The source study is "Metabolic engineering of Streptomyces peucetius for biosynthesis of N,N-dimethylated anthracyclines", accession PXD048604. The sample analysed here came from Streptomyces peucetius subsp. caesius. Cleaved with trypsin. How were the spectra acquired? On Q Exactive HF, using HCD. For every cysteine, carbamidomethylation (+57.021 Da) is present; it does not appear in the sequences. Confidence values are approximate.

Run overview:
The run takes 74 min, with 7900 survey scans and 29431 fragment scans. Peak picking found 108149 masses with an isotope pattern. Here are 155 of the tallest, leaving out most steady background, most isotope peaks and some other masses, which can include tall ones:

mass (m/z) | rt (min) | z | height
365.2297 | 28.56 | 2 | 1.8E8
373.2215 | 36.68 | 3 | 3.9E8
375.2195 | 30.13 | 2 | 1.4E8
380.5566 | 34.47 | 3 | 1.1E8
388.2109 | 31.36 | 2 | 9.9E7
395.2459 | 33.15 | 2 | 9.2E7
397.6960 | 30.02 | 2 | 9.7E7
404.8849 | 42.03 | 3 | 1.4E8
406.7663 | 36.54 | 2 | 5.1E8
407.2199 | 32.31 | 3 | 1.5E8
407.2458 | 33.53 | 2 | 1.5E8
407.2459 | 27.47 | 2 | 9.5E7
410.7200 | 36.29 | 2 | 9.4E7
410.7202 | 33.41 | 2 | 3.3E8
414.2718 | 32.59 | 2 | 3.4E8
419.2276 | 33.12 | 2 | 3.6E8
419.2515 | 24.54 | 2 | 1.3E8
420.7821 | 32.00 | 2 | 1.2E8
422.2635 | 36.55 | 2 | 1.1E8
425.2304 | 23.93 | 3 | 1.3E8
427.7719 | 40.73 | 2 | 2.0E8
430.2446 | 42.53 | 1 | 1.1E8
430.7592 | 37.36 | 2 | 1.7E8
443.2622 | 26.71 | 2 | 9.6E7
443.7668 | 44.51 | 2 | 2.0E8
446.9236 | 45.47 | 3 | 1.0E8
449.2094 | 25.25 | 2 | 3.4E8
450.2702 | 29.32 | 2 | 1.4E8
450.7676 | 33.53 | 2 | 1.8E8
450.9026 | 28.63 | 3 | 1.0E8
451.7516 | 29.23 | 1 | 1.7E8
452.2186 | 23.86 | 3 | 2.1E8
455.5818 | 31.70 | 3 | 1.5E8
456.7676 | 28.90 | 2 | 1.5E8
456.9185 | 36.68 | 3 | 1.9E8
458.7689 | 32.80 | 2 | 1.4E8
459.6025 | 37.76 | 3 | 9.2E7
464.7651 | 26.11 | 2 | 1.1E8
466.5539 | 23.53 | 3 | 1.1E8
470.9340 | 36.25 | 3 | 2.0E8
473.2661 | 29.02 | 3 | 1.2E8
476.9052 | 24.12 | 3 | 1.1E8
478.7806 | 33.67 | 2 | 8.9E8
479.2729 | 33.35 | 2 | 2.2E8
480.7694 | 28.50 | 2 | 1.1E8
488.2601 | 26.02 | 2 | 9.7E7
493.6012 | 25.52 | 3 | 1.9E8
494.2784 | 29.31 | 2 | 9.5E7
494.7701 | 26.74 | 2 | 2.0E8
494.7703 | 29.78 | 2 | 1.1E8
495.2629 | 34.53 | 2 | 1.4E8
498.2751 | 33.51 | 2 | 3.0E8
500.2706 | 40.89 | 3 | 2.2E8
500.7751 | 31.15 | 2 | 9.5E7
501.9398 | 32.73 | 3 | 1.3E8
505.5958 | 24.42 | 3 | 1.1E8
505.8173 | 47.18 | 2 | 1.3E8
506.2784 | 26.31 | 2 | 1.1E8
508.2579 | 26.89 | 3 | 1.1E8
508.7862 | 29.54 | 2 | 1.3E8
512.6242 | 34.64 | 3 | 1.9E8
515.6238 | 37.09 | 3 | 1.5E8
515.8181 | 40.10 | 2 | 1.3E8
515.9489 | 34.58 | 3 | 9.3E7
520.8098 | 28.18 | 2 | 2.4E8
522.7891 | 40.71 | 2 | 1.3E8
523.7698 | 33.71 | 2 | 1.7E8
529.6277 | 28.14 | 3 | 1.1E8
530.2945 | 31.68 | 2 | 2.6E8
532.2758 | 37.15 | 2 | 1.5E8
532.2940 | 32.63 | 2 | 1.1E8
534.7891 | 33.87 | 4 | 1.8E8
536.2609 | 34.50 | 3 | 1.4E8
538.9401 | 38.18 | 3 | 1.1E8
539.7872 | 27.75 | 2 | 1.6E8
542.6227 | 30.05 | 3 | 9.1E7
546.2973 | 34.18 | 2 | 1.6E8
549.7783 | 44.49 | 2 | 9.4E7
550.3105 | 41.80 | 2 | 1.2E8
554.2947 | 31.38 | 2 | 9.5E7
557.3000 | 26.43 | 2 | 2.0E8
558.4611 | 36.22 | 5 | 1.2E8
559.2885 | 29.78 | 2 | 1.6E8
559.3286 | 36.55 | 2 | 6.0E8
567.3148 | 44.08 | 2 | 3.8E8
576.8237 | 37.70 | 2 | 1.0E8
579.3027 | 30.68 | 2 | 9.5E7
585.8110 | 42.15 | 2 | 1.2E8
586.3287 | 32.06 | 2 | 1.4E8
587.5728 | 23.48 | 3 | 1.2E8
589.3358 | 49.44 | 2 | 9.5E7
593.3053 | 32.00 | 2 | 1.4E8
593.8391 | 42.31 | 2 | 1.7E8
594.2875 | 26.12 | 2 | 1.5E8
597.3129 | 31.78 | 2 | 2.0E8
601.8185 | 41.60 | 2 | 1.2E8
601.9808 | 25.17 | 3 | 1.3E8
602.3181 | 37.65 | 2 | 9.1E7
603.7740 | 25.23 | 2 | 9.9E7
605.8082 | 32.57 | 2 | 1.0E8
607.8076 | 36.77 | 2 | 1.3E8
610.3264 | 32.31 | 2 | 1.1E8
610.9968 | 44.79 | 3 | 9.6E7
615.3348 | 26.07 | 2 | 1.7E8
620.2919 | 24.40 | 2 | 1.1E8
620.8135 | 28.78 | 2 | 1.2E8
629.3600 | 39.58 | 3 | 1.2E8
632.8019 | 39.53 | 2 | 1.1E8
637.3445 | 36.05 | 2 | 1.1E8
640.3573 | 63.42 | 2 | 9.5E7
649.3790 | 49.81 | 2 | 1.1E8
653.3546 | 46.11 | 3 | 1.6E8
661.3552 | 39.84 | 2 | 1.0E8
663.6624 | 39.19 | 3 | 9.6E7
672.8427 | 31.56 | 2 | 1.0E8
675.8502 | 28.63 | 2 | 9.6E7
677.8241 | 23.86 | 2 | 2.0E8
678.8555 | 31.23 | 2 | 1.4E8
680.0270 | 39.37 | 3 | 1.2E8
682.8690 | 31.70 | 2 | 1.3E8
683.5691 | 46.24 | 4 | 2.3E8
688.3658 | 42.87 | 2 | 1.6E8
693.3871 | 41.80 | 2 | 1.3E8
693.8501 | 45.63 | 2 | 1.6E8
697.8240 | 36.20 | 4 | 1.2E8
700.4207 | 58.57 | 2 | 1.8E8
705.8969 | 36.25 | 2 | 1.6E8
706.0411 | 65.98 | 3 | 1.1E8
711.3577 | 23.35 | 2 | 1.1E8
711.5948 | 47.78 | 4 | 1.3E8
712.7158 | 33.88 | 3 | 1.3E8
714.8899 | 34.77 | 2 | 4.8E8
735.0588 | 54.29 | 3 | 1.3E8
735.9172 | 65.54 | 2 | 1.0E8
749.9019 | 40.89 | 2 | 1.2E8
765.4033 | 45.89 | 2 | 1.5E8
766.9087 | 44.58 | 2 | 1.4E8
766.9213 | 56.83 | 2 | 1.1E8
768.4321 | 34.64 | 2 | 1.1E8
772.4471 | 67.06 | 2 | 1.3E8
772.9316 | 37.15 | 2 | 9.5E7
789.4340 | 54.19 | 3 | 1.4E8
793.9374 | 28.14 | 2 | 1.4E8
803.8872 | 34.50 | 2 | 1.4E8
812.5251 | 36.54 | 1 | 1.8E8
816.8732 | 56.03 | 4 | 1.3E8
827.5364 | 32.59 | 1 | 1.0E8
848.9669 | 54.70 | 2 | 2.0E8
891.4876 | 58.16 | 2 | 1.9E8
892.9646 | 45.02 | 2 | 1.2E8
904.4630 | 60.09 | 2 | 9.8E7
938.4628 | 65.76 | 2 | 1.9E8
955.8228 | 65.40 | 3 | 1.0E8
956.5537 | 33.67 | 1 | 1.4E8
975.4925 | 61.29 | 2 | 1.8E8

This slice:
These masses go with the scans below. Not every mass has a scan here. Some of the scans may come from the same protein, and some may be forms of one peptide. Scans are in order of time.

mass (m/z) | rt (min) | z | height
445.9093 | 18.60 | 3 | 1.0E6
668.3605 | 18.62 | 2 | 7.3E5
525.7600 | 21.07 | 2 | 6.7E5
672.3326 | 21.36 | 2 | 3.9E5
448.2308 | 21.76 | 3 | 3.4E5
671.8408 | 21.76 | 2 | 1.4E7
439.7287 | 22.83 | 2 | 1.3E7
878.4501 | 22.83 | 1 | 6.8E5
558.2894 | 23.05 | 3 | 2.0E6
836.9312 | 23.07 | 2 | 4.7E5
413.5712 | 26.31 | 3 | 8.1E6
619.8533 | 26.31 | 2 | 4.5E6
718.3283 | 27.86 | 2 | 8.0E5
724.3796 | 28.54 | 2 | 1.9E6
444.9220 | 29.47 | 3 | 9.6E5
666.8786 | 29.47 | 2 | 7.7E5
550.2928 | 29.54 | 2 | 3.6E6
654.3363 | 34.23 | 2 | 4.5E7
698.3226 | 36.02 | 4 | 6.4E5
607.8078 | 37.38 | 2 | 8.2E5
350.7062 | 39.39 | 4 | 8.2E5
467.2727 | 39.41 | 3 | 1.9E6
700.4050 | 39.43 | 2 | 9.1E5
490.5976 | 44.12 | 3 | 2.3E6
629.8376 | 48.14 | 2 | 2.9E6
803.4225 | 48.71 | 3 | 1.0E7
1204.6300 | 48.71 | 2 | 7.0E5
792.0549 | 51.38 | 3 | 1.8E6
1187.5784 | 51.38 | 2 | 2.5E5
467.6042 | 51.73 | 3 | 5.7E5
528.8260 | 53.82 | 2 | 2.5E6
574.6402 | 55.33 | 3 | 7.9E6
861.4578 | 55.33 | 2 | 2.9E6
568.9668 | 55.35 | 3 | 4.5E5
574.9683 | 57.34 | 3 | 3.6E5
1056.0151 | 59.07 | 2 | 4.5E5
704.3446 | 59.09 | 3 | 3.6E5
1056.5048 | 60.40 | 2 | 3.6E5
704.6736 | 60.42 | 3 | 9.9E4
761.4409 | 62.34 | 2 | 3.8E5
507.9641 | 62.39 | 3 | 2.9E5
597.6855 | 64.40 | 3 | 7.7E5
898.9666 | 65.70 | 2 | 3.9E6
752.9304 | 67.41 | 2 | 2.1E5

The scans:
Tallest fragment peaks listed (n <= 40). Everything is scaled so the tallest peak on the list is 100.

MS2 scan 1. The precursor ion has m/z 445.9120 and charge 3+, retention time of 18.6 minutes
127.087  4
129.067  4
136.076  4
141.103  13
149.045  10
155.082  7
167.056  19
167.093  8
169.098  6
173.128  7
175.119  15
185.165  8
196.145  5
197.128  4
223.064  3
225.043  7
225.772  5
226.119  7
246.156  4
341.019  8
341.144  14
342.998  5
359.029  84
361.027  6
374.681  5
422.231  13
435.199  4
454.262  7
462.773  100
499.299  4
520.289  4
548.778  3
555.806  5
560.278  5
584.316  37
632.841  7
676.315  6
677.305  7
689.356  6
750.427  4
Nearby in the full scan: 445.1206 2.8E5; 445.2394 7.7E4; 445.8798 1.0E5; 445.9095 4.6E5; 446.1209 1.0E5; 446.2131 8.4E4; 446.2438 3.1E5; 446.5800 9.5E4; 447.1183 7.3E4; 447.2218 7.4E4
Putative IDs:
1. APGADPATRPVQR (secure, 99%)
Peak annotations: 462.773 is y8++, 584.316 is y11++, 175.119 is y1+, 341.144 is int PGAD, 422.231 is y12+++, 141.103 is a2+, 155.082 is int PG, 632.841 is y12++, 454.262 is y8-NH3++, 226.119 is b3+, 169.098 is b2+, 555.806 is y10++, 129.067 is int GA, 499.299 is y4+, 197.128 is int PV, 520.289 is y9++, 127.087 is int PG-CO

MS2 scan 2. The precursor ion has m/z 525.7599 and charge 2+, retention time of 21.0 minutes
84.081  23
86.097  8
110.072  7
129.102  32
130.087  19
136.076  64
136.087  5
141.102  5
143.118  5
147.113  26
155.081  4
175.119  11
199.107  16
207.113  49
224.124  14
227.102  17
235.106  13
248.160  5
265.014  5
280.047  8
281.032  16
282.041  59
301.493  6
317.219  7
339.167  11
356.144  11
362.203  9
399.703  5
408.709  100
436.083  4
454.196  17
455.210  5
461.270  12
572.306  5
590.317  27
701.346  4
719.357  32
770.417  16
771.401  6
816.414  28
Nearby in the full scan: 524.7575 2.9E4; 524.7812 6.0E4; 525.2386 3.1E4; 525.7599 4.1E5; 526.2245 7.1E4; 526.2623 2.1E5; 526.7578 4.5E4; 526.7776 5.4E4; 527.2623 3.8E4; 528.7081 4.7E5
Putative IDs:
1. YAPEEVNTK (secure, 99%)
Peak annotations: 408.709 is y7++, 136.076 is immonium Y, 207.113 is a2+, 719.357 is y6+, 129.102 is y1-H2O+, 816.414 is y7+, 590.317 is y5+, 147.113 is y1+, 84.081 is immonium K-NH3, 130.087 is y1-NH3+, 227.102 is int PE, 199.107 is int PE-CO, 235.106 is b2+, 461.270 is y4+, 356.144 is int PEE, 362.203 is y3+, 399.703 is y7-H2O++, 455.210 is int PEEV, 572.306 is y5-H2O+, 248.160 is y2+, 701.346 is y6-H2O+

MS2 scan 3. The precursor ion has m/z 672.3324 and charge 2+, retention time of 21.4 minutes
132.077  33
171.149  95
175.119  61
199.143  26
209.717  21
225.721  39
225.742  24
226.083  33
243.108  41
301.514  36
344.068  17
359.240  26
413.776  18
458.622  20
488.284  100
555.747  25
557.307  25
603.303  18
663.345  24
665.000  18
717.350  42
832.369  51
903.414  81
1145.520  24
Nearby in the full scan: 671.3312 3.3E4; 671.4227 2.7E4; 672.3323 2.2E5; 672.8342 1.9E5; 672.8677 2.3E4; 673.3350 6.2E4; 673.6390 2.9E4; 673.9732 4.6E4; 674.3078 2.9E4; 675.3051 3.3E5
Putative IDs:
1. VVNQADNN[Deamidated]ELAR (probable, 95%)
Peak annotations: 488.284 is y4+, 171.149 is a2+, 903.414 is y8+, 175.119 is y1+, 832.369 is y7+, 717.350 is y6+, 243.108 is int NQ, 199.143 is b2+, 359.240 is y3+, 1145.520 is y10+, 603.303 is y5+

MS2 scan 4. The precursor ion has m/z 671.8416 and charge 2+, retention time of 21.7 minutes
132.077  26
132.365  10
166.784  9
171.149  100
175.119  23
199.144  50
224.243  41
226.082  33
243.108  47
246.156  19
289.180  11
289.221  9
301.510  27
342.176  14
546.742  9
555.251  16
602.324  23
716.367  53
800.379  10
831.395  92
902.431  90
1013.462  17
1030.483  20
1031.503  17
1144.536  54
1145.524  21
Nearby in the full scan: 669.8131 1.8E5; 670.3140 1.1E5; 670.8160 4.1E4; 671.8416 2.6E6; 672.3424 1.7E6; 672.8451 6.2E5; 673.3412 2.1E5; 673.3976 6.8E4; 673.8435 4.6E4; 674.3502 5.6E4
Compared with scan 3, this peptide measures about 0.98 Da lighter. Shared peaks include scan 3's b2+ and y1+. Shifted by that mass: scan 3's y5+ to 602.324, y6+ to 716.367, y7+ to 831.395, y8+ to 902.431, y10+ to 1144.536.
Putative IDs:
1. VVNQADNNELAR (secure, 99%)
Peak annotations: 171.149 is a2+, 831.395 is y7+, 902.431 is y8+, 1144.536 is y10+, 716.367 is y6+, 199.144 is b2+, 243.108 is int NQ, 175.119 is y1+, 602.324 is y5+, 1030.483 is y9+, 246.156 is y2+, 1013.462 is y9-NH3+, 342.176 is int VNQ

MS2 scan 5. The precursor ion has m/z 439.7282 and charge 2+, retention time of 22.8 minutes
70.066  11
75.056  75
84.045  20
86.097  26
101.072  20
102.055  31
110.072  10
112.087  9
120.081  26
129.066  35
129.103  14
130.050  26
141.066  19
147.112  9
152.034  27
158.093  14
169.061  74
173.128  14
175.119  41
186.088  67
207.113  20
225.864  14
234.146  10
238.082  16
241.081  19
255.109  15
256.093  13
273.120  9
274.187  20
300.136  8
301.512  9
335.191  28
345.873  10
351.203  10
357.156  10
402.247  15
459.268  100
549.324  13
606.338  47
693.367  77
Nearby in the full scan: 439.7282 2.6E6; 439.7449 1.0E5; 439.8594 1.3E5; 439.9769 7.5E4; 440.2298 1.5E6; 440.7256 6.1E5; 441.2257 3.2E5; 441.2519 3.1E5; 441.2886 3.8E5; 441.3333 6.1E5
Putative IDs:
1. GQSFGQVR (secure, 99%)
Peak annotations: 459.268 is y4+, 693.367 is y6+, 169.061 is b2-NH3+, 186.088 is b2+, 606.338 is y5+, 175.119 is y1+, 120.081 is immonium F, 84.045 is immonium Q-NH3, 101.072 is immonium Q, 274.187 is y2+, 402.247 is y3+, 255.109 is b3-H2O+, 158.093 is a2+, 256.093 is b3-NH3+, 273.120 is b3+, 112.087 is immonium R-NH3

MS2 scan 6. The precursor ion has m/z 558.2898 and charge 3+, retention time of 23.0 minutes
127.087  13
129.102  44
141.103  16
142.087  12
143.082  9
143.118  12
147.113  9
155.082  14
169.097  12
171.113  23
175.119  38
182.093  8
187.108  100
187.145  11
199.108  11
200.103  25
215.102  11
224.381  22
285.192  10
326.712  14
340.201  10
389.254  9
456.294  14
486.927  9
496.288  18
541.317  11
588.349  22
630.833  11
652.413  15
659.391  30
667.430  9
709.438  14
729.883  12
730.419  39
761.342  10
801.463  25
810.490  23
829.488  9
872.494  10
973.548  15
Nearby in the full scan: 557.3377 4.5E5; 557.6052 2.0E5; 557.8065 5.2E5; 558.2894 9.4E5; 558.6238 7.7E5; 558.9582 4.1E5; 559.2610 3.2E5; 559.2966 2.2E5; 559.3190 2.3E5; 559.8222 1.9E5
Putative IDs:
1. DVPTTGETAAAAAQNKK (secure, 99%)
Peak annotations: 187.108 is a2+, 129.102 is y1-H2O+, 730.419 is y7+, 659.391 is y6+, 801.463 is y8+, 200.103 is int AQ, 171.113 is int PT-CO, 588.349 is y5+, 973.548 is y10+, 729.883 is y15++, 199.108 is int PT, 630.833 is y13++, 215.102 is b2+, 872.494 is y9+, 486.927 is y15+++, 147.113 is y1+, 143.082 is int AA, 389.254 is y3+

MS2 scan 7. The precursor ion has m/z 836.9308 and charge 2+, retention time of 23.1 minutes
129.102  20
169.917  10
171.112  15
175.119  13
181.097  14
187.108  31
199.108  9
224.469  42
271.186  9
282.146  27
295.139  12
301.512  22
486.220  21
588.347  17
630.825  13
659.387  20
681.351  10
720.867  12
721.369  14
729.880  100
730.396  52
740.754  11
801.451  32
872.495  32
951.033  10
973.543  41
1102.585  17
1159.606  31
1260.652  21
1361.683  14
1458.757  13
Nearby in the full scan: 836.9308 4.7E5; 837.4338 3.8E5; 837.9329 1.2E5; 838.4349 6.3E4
Same neutral mass as scan 6, at another charge and at about the same time. The peaks in common include scan 6's y5+, y6+, y8+, y9+, y10+, y13++ and y15++.
Putative IDs:
1. DVPTTGETAAAAAQNKK (secure, 99%)
Peak annotations: 729.880 is y15++, 973.543 is y10+, 801.451 is y8+, 872.495 is y9+, 187.108 is a2+, 1159.606 is y12+, 486.220 is int PTTGE, 1260.652 is y13+, 129.102 is y1-H2O+, 659.387 is y6+, 588.347 is y5+, 1102.585 is y11+, 171.112 is int PT-CO, 721.369 is y15-NH3++, 181.097 is int PT-H2O, 630.825 is y13++, 1458.757 is y15+, 681.351 is y14++, 199.108 is int PT

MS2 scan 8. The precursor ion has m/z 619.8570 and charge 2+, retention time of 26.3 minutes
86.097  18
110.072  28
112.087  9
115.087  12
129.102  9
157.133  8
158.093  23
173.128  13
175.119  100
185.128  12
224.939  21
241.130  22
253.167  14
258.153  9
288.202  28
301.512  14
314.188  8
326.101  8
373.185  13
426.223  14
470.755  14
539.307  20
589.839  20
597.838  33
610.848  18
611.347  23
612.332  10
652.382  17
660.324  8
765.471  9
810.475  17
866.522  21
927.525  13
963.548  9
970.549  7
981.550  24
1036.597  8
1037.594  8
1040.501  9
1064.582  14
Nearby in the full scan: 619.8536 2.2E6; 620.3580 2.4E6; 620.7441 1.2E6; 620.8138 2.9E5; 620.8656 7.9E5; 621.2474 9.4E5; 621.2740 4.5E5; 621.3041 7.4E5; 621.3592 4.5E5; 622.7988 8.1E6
Putative IDs:
1. TRDTLLIGGHR (probable, 90%)
Peak annotations: 175.119 is y1+, 110.072 is immonium H, 981.550 is y9+, 611.347 is precursor-NH3++, 158.093 is y1-NH3+, 241.130 is b2-NH3+, 866.522 is y8+, 539.307 is y5+, 86.097 is immonium L/I, 610.848 is precursor-H2O++, 652.382 is y6+, 426.223 is y4+, 1064.582 is b10+, 373.185 is b3+, 927.525 is b9+, 258.153 is b2+, 765.471 is y7+, 963.548 is y9-H2O+, 112.087 is immonium R-NH3

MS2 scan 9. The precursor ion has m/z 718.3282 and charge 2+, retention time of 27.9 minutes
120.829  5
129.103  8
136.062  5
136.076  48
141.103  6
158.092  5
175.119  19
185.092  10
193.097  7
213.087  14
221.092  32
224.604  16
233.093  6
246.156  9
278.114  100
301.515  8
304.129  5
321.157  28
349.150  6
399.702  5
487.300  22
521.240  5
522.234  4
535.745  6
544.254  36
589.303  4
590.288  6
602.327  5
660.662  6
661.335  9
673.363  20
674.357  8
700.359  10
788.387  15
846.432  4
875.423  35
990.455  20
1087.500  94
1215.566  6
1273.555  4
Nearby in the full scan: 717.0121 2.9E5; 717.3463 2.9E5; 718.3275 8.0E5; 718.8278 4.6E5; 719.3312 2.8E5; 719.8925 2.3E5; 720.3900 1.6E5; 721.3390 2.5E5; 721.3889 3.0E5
Putative IDs:
1. YGGAPDSDADQLAR (secure, 99%)
Peak annotations: 278.114 is b3+, 1087.500 is y10+, 136.076 is immonium Y, 544.254 is y10++, 875.423 is y8+, 221.092 is b2+, 321.157 is a4+, 487.300 is y4+, 990.455 is y9+, 673.363 is y6+, 175.119 is y1+, 788.387 is y7+, 213.087 is int PD, 185.092 is int PD-CO, 246.156 is y2+, 193.097 is a2+, 349.150 is b4+, 535.745 is y10-NH3++, 1215.566 is y12+, 602.327 is y5+, 158.092 is y1-NH3+

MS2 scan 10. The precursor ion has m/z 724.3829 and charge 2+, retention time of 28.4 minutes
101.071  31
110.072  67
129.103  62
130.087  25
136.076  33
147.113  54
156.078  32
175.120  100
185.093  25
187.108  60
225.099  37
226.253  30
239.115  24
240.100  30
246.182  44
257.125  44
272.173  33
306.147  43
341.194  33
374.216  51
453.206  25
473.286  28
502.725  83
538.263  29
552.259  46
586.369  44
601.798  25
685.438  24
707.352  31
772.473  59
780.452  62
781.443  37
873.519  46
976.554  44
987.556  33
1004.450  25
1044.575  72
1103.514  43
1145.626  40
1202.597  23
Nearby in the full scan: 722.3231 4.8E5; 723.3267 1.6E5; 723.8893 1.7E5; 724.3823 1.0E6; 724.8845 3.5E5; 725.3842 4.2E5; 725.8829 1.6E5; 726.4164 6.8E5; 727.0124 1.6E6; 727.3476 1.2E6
Putative IDs:
1. HSVEHEIDGVVVK (secure, 99%)
Peak annotations: 502.725 is b9++, 110.072 is immonium H, 129.103 is y1-H2O+, 147.113 is y1+, 552.259 is b10++, 246.182 is y2+, 1103.514 is b10+, 225.099 is b2+, 1004.450 is b9+, 453.206 is b4+, 130.087 is y1-NH3+, 601.798 is b11++, 1202.597 is b11+

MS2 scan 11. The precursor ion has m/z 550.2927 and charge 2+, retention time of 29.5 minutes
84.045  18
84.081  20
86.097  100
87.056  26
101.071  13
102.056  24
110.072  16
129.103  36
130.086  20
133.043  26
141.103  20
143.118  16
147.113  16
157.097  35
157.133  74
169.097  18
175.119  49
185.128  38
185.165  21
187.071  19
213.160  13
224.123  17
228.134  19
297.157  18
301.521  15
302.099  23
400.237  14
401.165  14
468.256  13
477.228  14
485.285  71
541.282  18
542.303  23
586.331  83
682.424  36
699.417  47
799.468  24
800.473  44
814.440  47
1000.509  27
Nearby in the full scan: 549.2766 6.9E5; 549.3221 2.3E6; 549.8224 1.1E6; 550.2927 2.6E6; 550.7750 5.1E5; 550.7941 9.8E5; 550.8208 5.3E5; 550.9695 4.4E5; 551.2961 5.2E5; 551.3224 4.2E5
Putative IDs:
1. VGEDITPNVR (secure, 99%)
Peak annotations: 86.097 is immonium L/I, 586.331 is y5+, 485.285 is y4+, 175.119 is y1+, 814.440 is y7+, 699.417 is y6+, 129.103 is a2+, 157.097 is b2+, 1000.509 is y9+, 87.056 is immonium N, 102.056 is immonium E, 302.099 is int GED, 187.071 is int GE, 541.282 is precursor-H2O++, 84.045 is immonium E-H2O, 401.165 is b4+, 468.256 is y4-NH3+

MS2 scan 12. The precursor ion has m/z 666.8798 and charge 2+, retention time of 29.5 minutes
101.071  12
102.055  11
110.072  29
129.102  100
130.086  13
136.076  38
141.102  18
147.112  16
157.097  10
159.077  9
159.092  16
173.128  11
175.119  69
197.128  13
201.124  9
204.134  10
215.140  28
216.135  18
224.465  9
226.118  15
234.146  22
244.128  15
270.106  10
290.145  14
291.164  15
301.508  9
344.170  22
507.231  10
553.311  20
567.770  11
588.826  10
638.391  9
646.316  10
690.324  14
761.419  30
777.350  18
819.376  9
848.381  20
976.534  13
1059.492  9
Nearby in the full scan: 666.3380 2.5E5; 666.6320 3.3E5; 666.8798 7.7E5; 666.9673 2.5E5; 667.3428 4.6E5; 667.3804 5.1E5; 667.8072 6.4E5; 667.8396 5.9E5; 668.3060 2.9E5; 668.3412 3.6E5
Putative IDs:
1. GVSLSKGGNVSLSK (probable, 90%)
Peak annotations: 129.102 is a2+, 761.419 is y8+, 234.146 is y2+, 216.135 is a3+, 147.112 is y1+, 244.128 is b3+, 226.118 is b3-H2O+, 130.086 is y1-NH3+, 976.534 is y10+, 157.097 is b2+, 588.826 is y12++

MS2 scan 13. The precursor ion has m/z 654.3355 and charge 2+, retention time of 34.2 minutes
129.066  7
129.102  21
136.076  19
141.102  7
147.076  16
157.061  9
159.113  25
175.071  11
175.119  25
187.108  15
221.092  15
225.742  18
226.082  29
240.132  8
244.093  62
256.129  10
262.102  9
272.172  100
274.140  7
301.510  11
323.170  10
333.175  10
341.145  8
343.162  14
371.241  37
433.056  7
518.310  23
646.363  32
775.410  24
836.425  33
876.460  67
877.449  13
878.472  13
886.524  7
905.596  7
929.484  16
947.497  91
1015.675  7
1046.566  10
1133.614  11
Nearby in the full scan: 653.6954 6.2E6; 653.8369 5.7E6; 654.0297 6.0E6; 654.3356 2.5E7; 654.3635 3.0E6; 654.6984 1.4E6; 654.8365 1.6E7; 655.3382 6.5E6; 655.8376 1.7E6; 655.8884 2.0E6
Putative IDs:
1. SSSVATEQFPVR (secure, 99%)
Peak annotations: 947.497 is y8+, 876.460 is y7+, 244.093 is b3-H2O+, 371.241 is y3+, 646.363 is y5+, 159.113 is int SV-CO, 175.119 is y1+, 775.410 is y6+, 518.310 is y4+, 929.484 is y8-H2O+, 147.076 is a2+, 187.108 is int SV, 343.162 is b4-H2O+, 175.071 is b2+, 1046.566 is y9+, 256.129 is int SSV-H2O, 262.102 is b3+, 157.061 is b2-H2O+, 274.140 is int SSV

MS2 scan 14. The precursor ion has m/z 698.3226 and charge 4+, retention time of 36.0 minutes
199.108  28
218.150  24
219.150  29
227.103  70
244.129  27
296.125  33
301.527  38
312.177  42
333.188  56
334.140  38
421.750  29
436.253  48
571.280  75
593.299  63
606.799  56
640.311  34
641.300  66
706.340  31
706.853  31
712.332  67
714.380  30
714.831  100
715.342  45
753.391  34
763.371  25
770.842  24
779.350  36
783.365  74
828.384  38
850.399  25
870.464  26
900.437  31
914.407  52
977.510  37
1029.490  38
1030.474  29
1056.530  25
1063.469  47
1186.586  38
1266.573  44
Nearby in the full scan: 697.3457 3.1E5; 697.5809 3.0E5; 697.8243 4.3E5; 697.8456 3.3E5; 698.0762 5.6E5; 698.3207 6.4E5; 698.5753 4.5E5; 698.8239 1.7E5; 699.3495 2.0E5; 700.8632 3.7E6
Putative IDs: not identified

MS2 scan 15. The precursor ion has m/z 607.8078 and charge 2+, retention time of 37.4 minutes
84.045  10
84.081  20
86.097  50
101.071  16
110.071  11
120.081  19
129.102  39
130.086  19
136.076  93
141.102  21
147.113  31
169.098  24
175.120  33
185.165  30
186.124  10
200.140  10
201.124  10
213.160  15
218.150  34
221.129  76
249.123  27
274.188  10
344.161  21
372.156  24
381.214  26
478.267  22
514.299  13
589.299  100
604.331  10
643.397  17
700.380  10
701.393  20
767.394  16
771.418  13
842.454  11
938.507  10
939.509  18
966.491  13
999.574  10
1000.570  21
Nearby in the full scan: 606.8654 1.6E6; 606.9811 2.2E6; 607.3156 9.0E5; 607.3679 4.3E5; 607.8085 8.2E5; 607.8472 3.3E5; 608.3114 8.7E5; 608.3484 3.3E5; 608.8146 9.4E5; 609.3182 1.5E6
Putative IDs:
1. TFAQYGESLAK (secure, 99%)
Peak annotations: 136.076 is immonium Y, 221.129 is a2+, 86.097 is immonium L/I, 129.102 is y1-H2O+, 218.150 is y2+, 147.113 is y1+, 249.123 is b2+, 84.081 is immonium K-NH3, 130.086 is y1-NH3+, 120.081 is immonium F, 767.394 is y7+, 101.071 is immonium Q, 966.491 is y9+, 84.045 is immonium E-H2O, 604.331 is y6+, 200.140 is y2-H2O+, 201.124 is y2-NH3+

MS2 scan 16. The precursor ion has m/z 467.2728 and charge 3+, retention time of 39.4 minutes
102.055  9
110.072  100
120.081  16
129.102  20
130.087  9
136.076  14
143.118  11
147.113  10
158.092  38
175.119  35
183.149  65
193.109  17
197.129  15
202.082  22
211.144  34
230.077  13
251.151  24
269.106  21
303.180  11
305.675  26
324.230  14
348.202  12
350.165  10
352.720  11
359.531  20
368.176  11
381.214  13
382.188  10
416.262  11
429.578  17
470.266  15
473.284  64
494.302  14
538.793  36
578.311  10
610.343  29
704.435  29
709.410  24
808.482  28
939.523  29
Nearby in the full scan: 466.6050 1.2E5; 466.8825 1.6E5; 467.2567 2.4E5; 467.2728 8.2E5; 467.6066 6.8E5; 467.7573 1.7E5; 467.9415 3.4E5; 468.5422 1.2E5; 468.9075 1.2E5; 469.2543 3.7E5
Putative IDs:
1. LPLHMVVHGIGAR (secure, 99%)
Peak annotations: 110.072 is immonium H, 183.149 is a2+, 473.284 is y5+, 158.092 is y1-NH3+, 538.793 is y10++, 175.119 is y1+, 211.144 is b2+, 610.343 is y6+, 939.523 is y9+, 808.482 is y8+, 305.675 is y6++, 709.410 is y7+, 251.151 is int LH, 269.106 is int HM, 359.531 is y10+++, 429.578 is y12+++, 470.266 is y9++, 324.230 is b3+, 348.202 is int PLH, 368.176 is int HMV, 303.180 is y3+, 416.262 is y4+, 578.311 is int PLHMV

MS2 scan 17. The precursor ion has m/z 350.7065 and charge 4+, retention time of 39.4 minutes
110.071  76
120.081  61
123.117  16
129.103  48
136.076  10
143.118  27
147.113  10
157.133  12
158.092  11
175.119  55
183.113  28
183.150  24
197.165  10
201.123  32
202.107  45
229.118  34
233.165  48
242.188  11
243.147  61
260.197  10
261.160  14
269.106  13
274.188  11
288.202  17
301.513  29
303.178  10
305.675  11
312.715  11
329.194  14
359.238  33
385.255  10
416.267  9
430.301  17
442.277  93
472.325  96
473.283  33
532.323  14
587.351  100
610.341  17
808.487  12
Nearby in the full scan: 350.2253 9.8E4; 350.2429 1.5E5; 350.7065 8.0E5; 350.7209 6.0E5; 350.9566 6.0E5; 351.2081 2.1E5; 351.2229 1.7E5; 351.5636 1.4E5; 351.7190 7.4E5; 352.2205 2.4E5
The same neutral mass as scan 16, at another charge and at about the same time. Recurring here: that scan's y1+, y3+, y4+, y5+, y6+, y6++ and y8+.
Putative IDs:
1. LPLHMVVHGIGAR (secure, 99%)
Peak annotations: 110.071 is immonium H, 175.119 is y1+, 473.283 is y5+, 183.150 is a2+, 610.341 is y6+, 808.487 is y8+, 158.092 is y1-NH3+, 305.675 is y6++, 303.178 is y3+, 416.267 is y4+

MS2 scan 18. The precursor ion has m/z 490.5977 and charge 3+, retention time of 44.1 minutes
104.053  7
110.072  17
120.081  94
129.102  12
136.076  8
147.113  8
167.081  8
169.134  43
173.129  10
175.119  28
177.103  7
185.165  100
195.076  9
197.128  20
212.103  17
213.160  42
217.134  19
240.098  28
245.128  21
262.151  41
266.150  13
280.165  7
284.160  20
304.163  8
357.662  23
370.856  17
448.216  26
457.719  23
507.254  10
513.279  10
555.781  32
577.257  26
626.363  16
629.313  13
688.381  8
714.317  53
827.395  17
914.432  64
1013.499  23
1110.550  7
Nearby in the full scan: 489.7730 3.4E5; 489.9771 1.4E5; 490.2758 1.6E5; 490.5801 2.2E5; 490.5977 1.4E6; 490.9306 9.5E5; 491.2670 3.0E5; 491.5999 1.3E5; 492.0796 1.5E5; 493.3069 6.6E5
Putative IDs:
1. IVFPVSIHEGESR (secure, 98%)
Peak annotations: 185.165 is a2+, 120.081 is immonium F, 914.432 is y8+, 714.317 is y6+, 169.134 is int PV-CO, 213.160 is b2+, 262.151 is y2+, 555.781 is y10++, 175.119 is y1+, 577.257 is y5+, 448.216 is y4+, 457.719 is y8++, 1013.499 is y9+, 357.662 is y6++, 245.128 is y2-NH3+, 284.160 is int PVS, 197.128 is int PV, 110.072 is immonium H, 370.856 is y10+++, 827.395 is y7+, 266.150 is int PVS-H2O, 629.313 is y11++, 507.254 is y9++, 1110.550 is y10+

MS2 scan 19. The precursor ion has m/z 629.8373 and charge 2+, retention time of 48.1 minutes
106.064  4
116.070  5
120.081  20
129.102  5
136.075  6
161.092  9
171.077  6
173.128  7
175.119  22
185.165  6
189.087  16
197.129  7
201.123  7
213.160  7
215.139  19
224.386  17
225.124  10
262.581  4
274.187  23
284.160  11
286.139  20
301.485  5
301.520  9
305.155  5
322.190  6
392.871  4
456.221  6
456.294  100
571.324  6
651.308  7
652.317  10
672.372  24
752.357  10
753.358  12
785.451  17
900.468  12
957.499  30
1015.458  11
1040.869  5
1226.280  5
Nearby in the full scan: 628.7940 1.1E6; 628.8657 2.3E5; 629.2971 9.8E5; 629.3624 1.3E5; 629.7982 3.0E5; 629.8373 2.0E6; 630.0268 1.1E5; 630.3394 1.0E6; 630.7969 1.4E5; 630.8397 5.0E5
Putative IDs:
1. TSLGDITDPLAR (secure, 99%)
Peak annotations: 456.294 is y4+, 957.499 is y9+, 672.372 is y6+, 175.119 is y1+, 286.139 is int LGD, 215.139 is int IT, 785.451 is y7+, 189.087 is b2+, 900.468 is y8+, 284.160 is b3-H2O+, 161.092 is a2+, 173.128 is int SL-CO, 197.129 is int IT-H2O, 201.123 is int SL, 571.324 is y5+, 171.077 is b2-H2O+

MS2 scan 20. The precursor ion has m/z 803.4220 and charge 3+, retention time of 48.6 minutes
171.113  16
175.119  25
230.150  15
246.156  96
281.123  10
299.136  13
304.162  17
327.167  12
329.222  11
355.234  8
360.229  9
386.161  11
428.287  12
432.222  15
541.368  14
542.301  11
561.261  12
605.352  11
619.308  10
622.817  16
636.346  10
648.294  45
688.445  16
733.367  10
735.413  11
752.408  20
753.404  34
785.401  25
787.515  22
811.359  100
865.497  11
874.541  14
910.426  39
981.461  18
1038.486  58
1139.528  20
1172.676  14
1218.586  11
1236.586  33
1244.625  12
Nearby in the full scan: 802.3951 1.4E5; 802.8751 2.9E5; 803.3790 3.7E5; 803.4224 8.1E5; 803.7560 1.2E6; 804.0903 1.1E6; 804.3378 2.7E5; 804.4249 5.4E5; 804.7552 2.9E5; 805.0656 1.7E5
Putative IDs:
1. TKVVLFVSPSNPTGAVYSEADAR (secure, 99%)
Peak annotations: 811.359 is y7+, 246.156 is y2+, 1038.486 is y10+, 648.294 is y6+, 910.426 is y8+, 1236.586 is y12+, 175.119 is y1+, 787.515 is b7+, 1139.528 is y11+, 981.461 is y9+, 171.113 is int AV, 688.445 is b6+, 432.222 is y4+, 230.150 is b2+, 874.541 is b8+, 1172.676 is b11+, 541.368 is b5+, 299.136 is int PSN, 327.167 is int PTGA, 561.261 is y5+, 428.287 is b4+, 1218.586 is y12-H2O+, 329.222 is b3+, 281.123 is int PSN-H2O, 360.229 is int VLF

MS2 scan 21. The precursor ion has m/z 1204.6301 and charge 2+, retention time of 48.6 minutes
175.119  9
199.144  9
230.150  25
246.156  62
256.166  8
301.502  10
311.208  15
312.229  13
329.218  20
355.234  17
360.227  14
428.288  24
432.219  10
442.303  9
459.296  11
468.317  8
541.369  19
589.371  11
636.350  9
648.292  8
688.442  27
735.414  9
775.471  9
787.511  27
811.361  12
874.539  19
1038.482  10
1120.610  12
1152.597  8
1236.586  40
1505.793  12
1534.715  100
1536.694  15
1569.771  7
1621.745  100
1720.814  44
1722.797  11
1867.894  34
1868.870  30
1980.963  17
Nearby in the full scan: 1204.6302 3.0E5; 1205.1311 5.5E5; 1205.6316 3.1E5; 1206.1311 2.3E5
The same neutral mass as scan 20, at another charge and at about the same time. The peaks in common include scan 20's b8+, y1+, y2+, y4+, y6+, y7+, y10+ and y12+.
Putative IDs:
1. TKVVLFVSPSNPTGAVYSEADAR (secure, 99%)
Peak annotations: 1621.745 is y16+, 1534.715 is y15+, 246.156 is y2+, 1720.814 is y17+, 1236.586 is y12+, 1867.894 is y18+, 688.442 is b6+, 787.511 is b7+, 230.150 is b2+, 428.288 is b4+, 329.218 is b3+, 874.539 is b8+, 541.369 is b5+, 1980.963 is y19+, 311.208 is b3-H2O+, 360.227 is int VLF, 312.229 is int VVL, 811.361 is y7+, 459.296 is int VVLF, 432.219 is y4+, 1038.482 is y10+, 175.119 is y1+, 199.144 is int VV, 648.292 is y6+

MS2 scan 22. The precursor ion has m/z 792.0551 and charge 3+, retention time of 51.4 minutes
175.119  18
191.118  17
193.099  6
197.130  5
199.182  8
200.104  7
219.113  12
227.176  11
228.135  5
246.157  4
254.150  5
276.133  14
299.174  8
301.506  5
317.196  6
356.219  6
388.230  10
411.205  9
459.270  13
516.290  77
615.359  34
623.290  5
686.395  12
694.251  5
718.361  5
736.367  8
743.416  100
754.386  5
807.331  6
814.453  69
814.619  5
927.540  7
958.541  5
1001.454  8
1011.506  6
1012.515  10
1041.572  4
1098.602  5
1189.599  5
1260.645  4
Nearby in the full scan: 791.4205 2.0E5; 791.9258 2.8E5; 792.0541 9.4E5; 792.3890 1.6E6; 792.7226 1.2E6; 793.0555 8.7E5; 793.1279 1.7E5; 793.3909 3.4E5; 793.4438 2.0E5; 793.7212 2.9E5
Putative IDs:
1. AFGYTTLSCSSTGNLAGAVGAAAAR (secure, 99%)
Peak annotations: 743.416 is y9+, 516.290 is y6+, 814.453 is y10+, 615.359 is y7+, 175.119 is y1+, 191.118 is a2+, 276.133 is b3+, 459.270 is y5+, 686.395 is y8+, 219.113 is b2+, 388.230 is y4+, 1001.454 is b9+, 736.367 is b7-H2O+, 299.174 is int NLA, 927.540 is y11+, 200.104 is int AGA, 317.196 is y3+, 754.386 is b7+, 228.135 is int NL, 623.290 is b6-H2O+, 1098.602 is y13+, 1041.572 is y12+, 246.157 is y2+

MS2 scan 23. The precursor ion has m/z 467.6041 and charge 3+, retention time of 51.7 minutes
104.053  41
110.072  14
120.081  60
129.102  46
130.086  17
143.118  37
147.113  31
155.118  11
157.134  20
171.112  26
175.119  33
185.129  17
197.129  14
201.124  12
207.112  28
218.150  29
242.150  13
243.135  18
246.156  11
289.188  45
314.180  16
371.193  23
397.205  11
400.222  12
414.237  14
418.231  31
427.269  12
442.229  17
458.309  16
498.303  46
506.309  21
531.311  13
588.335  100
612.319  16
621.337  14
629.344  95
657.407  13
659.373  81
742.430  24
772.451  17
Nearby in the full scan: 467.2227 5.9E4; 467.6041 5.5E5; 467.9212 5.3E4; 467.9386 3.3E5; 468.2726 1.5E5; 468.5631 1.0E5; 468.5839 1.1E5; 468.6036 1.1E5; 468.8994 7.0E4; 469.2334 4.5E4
Putative IDs:
1. KNALAMLAGIEAAK (secure, 99%)
Peak annotations: 588.335 is y6+, 629.344 is b6+, 659.373 is y7+, 129.102 is y1-H2O+, 498.303 is b5+, 289.188 is y3+, 104.053 is immonium M, 143.118 is int GI-CO, 147.113 is y1+, 418.231 is y4+, 218.150 is y2+, 171.112 is int GI, 742.430 is b7+, 371.193 is int AGIE, 157.134 is int AL-CO, 243.135 is int IE, 772.451 is y8+, 185.129 is int AL, 130.086 is y1-NH3+, 314.180 is b3+, 612.319 is b6-NH3+, 531.311 is y5+, 242.150 is int LAG, 427.269 is b4+, 400.222 is y4-H2O+, 201.124 is y2-NH3+

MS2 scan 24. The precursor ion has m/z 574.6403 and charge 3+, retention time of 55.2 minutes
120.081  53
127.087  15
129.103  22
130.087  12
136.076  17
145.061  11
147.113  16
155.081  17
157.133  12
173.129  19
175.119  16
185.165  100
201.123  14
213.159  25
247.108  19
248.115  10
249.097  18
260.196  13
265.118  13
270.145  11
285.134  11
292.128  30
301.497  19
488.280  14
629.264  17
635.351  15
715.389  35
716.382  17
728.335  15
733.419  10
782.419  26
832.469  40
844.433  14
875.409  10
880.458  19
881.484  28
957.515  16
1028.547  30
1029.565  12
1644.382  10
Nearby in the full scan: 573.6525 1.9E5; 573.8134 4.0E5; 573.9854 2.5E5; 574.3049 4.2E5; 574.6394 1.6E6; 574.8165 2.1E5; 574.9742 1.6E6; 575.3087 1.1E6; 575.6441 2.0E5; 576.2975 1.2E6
Putative IDs:
1. VLTDQHFVFFNNLK (secure, 99%)
Peak annotations: 185.165 is a2+, 120.081 is immonium F, 1028.547 is y8+, 881.484 is y7+, 782.419 is y6+, 213.159 is b2+, 129.103 is y1-H2O+, 147.113 is y1+, 635.351 is y5+, 488.280 is y4+, 260.196 is y2+, 130.087 is y1-NH3+, 285.134 is int HF

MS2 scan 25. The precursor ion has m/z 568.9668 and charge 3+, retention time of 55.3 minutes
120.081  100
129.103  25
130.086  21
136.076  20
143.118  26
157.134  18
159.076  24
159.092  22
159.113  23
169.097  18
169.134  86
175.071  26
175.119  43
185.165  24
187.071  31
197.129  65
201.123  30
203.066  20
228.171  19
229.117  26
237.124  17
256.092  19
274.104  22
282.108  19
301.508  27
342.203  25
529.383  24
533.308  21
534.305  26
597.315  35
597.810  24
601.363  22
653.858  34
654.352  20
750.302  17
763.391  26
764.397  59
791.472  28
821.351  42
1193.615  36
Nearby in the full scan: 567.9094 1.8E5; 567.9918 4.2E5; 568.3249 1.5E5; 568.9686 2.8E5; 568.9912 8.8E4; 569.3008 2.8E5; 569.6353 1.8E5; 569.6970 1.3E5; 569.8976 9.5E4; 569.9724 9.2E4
Putative IDs:
1. DSPVISDAEFDKLLR (probable, 90%)
Peak annotations: 120.081 is immonium F, 175.119 is y1+, 1193.615 is y10+, 597.315 is y10++, 653.858 is y11++, 791.472 is y6+, 175.071 is a2+, 529.383 is y4+, 274.104 is int SDA, 203.066 is b2+, 282.108 is b3-H2O+, 256.092 is int SDA-H2O

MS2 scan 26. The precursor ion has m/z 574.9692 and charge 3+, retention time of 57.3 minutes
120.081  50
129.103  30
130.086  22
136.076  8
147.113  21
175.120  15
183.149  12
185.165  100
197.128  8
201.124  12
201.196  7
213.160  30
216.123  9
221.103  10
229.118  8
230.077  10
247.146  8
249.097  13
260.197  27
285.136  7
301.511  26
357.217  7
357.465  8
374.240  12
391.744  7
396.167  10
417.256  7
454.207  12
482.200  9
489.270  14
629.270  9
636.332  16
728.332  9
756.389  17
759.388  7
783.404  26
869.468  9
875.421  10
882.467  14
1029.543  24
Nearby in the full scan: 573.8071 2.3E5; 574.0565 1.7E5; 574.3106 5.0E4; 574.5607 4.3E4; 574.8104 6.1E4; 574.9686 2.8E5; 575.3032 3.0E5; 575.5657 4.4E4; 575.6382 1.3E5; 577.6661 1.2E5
Against scan 24, the neutral mass is about 0.99 Da heavier. The peaks in common include that scan's b2+, y1+ and y2+. Moved by the same mass: scan 24's y4+ to 489.270, y5+ to 636.332, y6+ to 783.404, y7+ to 882.467, y8+ to 1029.543.
Putative IDs:
1. VLTDQHFVFFN[Deamidated]NLK (probable, 95%)
Peak annotations: 185.165 is a2+, 120.081 is immonium F, 129.103 is y1-H2O+, 213.160 is b2+, 260.197 is y2+, 783.404 is y6+, 1029.543 is y8+, 130.086 is y1-NH3+, 147.113 is y1+, 636.332 is y5+, 489.270 is y4+, 882.467 is y7+, 374.240 is y3+, 230.077 is int N[Deamidated]N, 482.200 is int TDQH, 247.146 is int FV, 285.136 is int HF, 357.217 is y3-NH3+

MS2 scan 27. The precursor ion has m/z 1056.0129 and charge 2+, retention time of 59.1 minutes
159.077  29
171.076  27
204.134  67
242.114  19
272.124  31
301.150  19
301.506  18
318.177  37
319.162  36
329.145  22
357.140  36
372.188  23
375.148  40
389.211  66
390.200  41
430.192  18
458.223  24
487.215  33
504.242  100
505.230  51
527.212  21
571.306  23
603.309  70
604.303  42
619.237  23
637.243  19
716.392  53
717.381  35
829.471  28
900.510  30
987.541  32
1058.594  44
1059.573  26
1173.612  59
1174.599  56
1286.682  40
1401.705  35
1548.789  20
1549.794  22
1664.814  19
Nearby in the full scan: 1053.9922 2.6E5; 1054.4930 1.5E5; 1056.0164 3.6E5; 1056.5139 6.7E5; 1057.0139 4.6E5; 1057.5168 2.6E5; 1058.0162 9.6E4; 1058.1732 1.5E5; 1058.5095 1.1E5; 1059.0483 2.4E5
Putative IDs:
1. STTGTDFDLDASALLVDANGK (secure, 99%)
Peak annotations: 504.242 is y5+, 603.309 is y6+, 204.134 is y2+, 389.211 is y4+, 1173.612 is y12+, 716.392 is y7+, 1058.594 is y11+, 375.148 is int TGTD, 1286.682 is y13+, 318.177 is y3+, 1401.705 is y14+, 487.215 is y5-NH3+, 987.541 is y10+, 272.124 is b3-H2O+, 900.510 is y9+, 159.077 is int TG, 829.471 is y8+, 171.076 is b2-H2O+, 372.188 is y4-NH3+, 329.145 is b4-H2O+, 1549.794 is y15+ isotope, 1548.789 is y15+, 301.150 is y3-NH3+, 430.192 is b5-H2O+

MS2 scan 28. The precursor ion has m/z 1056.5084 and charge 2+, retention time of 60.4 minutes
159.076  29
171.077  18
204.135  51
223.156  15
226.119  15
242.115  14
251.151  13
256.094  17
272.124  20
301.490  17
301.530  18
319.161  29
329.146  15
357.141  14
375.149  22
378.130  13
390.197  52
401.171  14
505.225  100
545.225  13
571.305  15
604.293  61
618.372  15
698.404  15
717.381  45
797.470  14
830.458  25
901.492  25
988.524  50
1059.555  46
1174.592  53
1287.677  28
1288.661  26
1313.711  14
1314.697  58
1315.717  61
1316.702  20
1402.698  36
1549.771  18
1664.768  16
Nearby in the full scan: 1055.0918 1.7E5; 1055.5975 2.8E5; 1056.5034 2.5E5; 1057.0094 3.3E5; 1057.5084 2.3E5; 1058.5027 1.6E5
Relative to scan 27, the neutral mass is about 0.99 Da heavier. Shared peaks include that scan's y2+. Shifted by that mass: scan 27's y3+ to 319.161, y4+ to 390.197, y5+ to 505.225, y6+ to 604.293, y7+ to 717.381.
Putative IDs:
1. STTGTDFDLDASALLVDAN[Deamidated]GK (secure, 99%)
Peak annotations: 505.225 is y5+, 604.293 is y6+, 1174.592 is y12+, 390.197 is y4+, 204.135 is y2+, 988.524 is y10+, 1059.555 is y11+, 717.381 is y7+, 1402.698 is y14+, 159.076 is int TG, 319.161 is y3+, 1287.677 is y13+, 830.458 is y8+, 901.492 is y9+, 375.149 is int TGTD, 272.124 is b3-H2O+, 171.077 is b2-H2O+, 1549.771 is y15+, 1664.768 is y16+, 329.146 is b4-H2O+, 378.130 is int DFD, 545.225 is b6-H2O+

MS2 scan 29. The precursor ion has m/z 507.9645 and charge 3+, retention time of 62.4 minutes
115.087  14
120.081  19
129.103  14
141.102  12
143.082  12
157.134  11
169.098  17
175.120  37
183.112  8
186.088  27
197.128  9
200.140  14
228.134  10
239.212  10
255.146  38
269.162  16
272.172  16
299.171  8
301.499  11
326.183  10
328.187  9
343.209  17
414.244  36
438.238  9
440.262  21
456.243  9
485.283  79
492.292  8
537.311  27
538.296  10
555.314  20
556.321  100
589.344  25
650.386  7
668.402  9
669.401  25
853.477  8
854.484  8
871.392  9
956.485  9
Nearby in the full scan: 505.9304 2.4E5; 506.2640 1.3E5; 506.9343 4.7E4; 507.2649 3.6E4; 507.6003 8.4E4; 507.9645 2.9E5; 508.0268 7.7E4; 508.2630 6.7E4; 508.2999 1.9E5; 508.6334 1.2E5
Putative IDs:
1. QVIDVLGQIAAAAPR (secure, 99%)
Peak annotations: 556.321 is y6+, 485.283 is y5+, 255.146 is y2-NH3+, 175.120 is y1+, 414.244 is y4+, 186.088 is int GQ, 669.401 is y7+, 555.314 is b5+, 169.098 is int AP, 343.209 is y3+, 272.172 is y2+, 115.087 is int AA-CO, 200.140 is a2+, 143.082 is int AA, 141.102 is int AP-CO, 228.134 is b2+, 326.183 is y3-NH3+, 438.238 is b4-H2O+, 668.402 is b6+, 456.243 is b4+, 328.187 is int VID, 854.484 is y9+, 299.171 is int LGQ, 853.477 is b8+, 650.386 is b6-H2O+

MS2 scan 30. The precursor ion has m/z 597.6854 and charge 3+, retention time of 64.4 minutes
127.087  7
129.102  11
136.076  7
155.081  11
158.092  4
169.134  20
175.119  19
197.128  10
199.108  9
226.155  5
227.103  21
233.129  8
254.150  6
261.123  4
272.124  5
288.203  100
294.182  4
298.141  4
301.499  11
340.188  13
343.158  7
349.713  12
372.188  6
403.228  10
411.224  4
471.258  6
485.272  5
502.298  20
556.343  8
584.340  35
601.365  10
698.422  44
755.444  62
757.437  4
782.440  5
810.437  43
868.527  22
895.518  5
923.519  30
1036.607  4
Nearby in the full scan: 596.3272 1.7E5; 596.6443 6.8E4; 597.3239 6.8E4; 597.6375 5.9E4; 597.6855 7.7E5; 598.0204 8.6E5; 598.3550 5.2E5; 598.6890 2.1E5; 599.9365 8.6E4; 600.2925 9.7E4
Putative IDs:
1. KAGDVIPEILGPVVDLR (secure, 99%)
Peak annotations: 288.203 is y2+, 755.444 is y7+, 698.422 is y6+, 810.437 is b8+, 584.340 is b6+, 923.519 is b9+, 868.527 is y8+, 227.103 is int PE, 169.134 is int PV-CO, 502.298 is y4+, 175.119 is y1+, 340.188 is int IPE, 349.713 is y6++, 155.081 is int GP, 601.365 is y5+, 197.128 is int PV, 403.228 is y3+, 199.108 is int PE-CO, 556.343 is a6+, 127.087 is int GP-CO, 343.158 is int AGDV, 471.258 is b5+, 372.188 is b4+, 254.150 is int GPV, 485.272 is y4-NH3+, 272.124 is int GDV, 782.440 is a8+, 1036.607 is b10+, 411.224 is int PVVD, 158.092 is y1-NH3+

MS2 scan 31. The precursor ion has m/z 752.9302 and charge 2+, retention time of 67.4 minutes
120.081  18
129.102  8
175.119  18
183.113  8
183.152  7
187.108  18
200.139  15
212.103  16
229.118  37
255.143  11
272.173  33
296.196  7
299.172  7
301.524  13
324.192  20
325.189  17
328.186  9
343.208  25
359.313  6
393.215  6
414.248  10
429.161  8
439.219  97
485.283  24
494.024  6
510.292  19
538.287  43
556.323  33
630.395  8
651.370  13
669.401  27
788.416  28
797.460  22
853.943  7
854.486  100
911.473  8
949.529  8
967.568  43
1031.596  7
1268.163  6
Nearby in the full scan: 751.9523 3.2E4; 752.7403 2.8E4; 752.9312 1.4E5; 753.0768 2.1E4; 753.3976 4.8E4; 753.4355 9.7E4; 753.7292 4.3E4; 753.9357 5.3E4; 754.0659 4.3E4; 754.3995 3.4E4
Against scan 29, the neutral mass is about 17.03 Da lighter. The peaks in common include scan 29's y1+, y2+, y3+, y4+, y5+, y6+, y7+ and y9+. Shifted by that mass: that scan's b4+ to 439.219, b5+ to 538.287, b6+ to 651.370.
Putative IDs:
1. [Gln->pyro-Glu]-QVIDVLGQIAAAAPR (secure, 99%)
Peak annotations: 854.486 is y9+, 439.219 is b4+, 538.287 is b5+, 967.568 is y10+, 229.118 is int ID, 556.323 is y6+, 272.173 is y2+, 669.401 is y7+, 343.208 is y3+, 485.283 is y5+, 797.460 is y8+, 324.192 is b3+, 510.292 is a5+, 175.119 is y1+, 651.370 is b6+, 255.143 is y2-NH3+, 414.248 is y4+, 328.186 is int VID, 183.113 is a2+, 949.529 is b9+, 299.172 is int LGQ, 296.196 is a3+

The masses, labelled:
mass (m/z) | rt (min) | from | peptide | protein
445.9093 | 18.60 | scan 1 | APGADPATRPVQR | -
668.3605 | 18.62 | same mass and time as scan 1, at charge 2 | APGADPATRPVQR | -
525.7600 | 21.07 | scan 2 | YAPEEVNTK | ligA
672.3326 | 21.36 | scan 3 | VVNQADNN[Deamidated]ELAR | TerD family protein (A0ABY6IC04)
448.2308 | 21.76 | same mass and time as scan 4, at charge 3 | VVNQADNNELAR | TerD family protein (A0ABY6IC04)
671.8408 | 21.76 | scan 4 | VVNQADNNELAR | TerD family protein (A0ABY6IC04)
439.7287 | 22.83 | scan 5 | GQSFGQVR | TerD family protein (A0ABY6IC04)
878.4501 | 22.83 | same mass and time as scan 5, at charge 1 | GQSFGQVR | TerD family protein (A0ABY6IC04)
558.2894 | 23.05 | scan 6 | DVPTTGETAAAAAQNKK | -
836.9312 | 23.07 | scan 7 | DVPTTGETAAAAAQNKK | -
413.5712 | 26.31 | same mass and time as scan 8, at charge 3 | TRDTLLIGGHR | -
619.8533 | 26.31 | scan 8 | TRDTLLIGGHR | -
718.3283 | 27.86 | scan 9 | YGGAPDSDADQLAR | -
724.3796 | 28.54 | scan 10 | HSVEHEIDGVVVK | ligA
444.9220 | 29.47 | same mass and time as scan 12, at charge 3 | GVSLSKGGNVSLSK | TerD family protein (A0ABY6IC04)
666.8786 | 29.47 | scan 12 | GVSLSKGGNVSLSK | TerD family protein (A0ABY6IC04)
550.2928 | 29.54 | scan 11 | VGEDITPNVR | ligA
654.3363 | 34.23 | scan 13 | SSSVATEQFPVR | -
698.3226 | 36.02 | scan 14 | no label | -
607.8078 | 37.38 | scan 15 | TFAQYGESLAK | -
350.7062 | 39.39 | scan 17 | LPLHMVVHGIGAR | ligA
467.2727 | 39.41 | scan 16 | LPLHMVVHGIGAR | ligA
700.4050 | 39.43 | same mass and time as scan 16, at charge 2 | LPLHMVVHGIGAR | ligA
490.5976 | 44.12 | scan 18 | IVFPVSIHEGESR | TerD family protein (A0ABY6IC04)
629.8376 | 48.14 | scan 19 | TSLGDITDPLAR | -
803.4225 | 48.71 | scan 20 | TKVVLFVSPSNPTGAVYSEADAR | -
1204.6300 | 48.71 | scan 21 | TKVVLFVSPSNPTGAVYSEADAR | -
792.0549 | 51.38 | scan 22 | AFGYTTLSCSSTGNLAGAVGAAAAR | -
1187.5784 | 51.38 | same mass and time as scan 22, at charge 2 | AFGYTTLSCSSTGNLAGAVGAAAAR | -
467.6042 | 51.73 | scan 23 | KNALAMLAGIEAAK | ligA
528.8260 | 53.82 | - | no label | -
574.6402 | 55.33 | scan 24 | VLTDQHFVFFNNLK | TerD family protein (A0ABY6IC04)
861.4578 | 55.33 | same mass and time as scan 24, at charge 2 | VLTDQHFVFFNNLK | TerD family protein (A0ABY6IC04)
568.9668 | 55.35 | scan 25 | DSPVISDAEFDKLLR | ligA
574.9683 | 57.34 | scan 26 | VLTDQHFVFFN[Deamidated]NLK | TerD family protein (A0ABY6IC04)
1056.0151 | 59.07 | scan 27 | STTGTDFDLDASALLVDANGK | TerD family protein (A0ABY6IC04)
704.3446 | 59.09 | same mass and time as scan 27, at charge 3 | STTGTDFDLDASALLVDANGK | TerD family protein (A0ABY6IC04)
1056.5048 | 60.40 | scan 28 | STTGTDFDLDASALLVDAN[Deamidated]GK | TerD family protein (A0ABY6IC04)
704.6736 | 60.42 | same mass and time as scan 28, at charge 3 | STTGTDFDLDASALLVDAN[Deamidated]GK | TerD family protein (A0ABY6IC04)
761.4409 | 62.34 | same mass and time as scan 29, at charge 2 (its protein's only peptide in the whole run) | QVIDVLGQIAAAAPR | DEAD/DEAH box helicase (A0ABY6I5E1) (rests on one peptide)
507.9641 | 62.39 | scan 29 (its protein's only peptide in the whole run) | QVIDVLGQIAAAAPR | DEAD/DEAH box helicase (A0ABY6I5E1) (rests on one peptide)
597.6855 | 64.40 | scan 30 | KAGDVIPEILGPVVDLR | ligA
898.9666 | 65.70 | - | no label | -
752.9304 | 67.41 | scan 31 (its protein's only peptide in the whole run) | [Gln->pyro-Glu]-QVIDVLGQIAAAAPR | DEAD/DEAH box helicase (A0ABY6I5E1) (rests on one peptide)

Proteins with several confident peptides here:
- Scans 2, 10, 11, 16, 17, 23, 25 and 30: 7 peptides of DNA ligase (ligA, A0ABY6IFE1). These scans cover residues 35-49, 149-158, 226-238, 285-297, 322-330, 386-402 and 534-547 of its 726 residues.
- Scans 3, 4, 5, 12, 18, 24, 26, 27 and 28: 6 peptides of TerD family protein (OGH68_19900, A0ABY6IC04). These scans cover residues 2-15, 33-67, 105-125 and 131-142 of its 191 residues.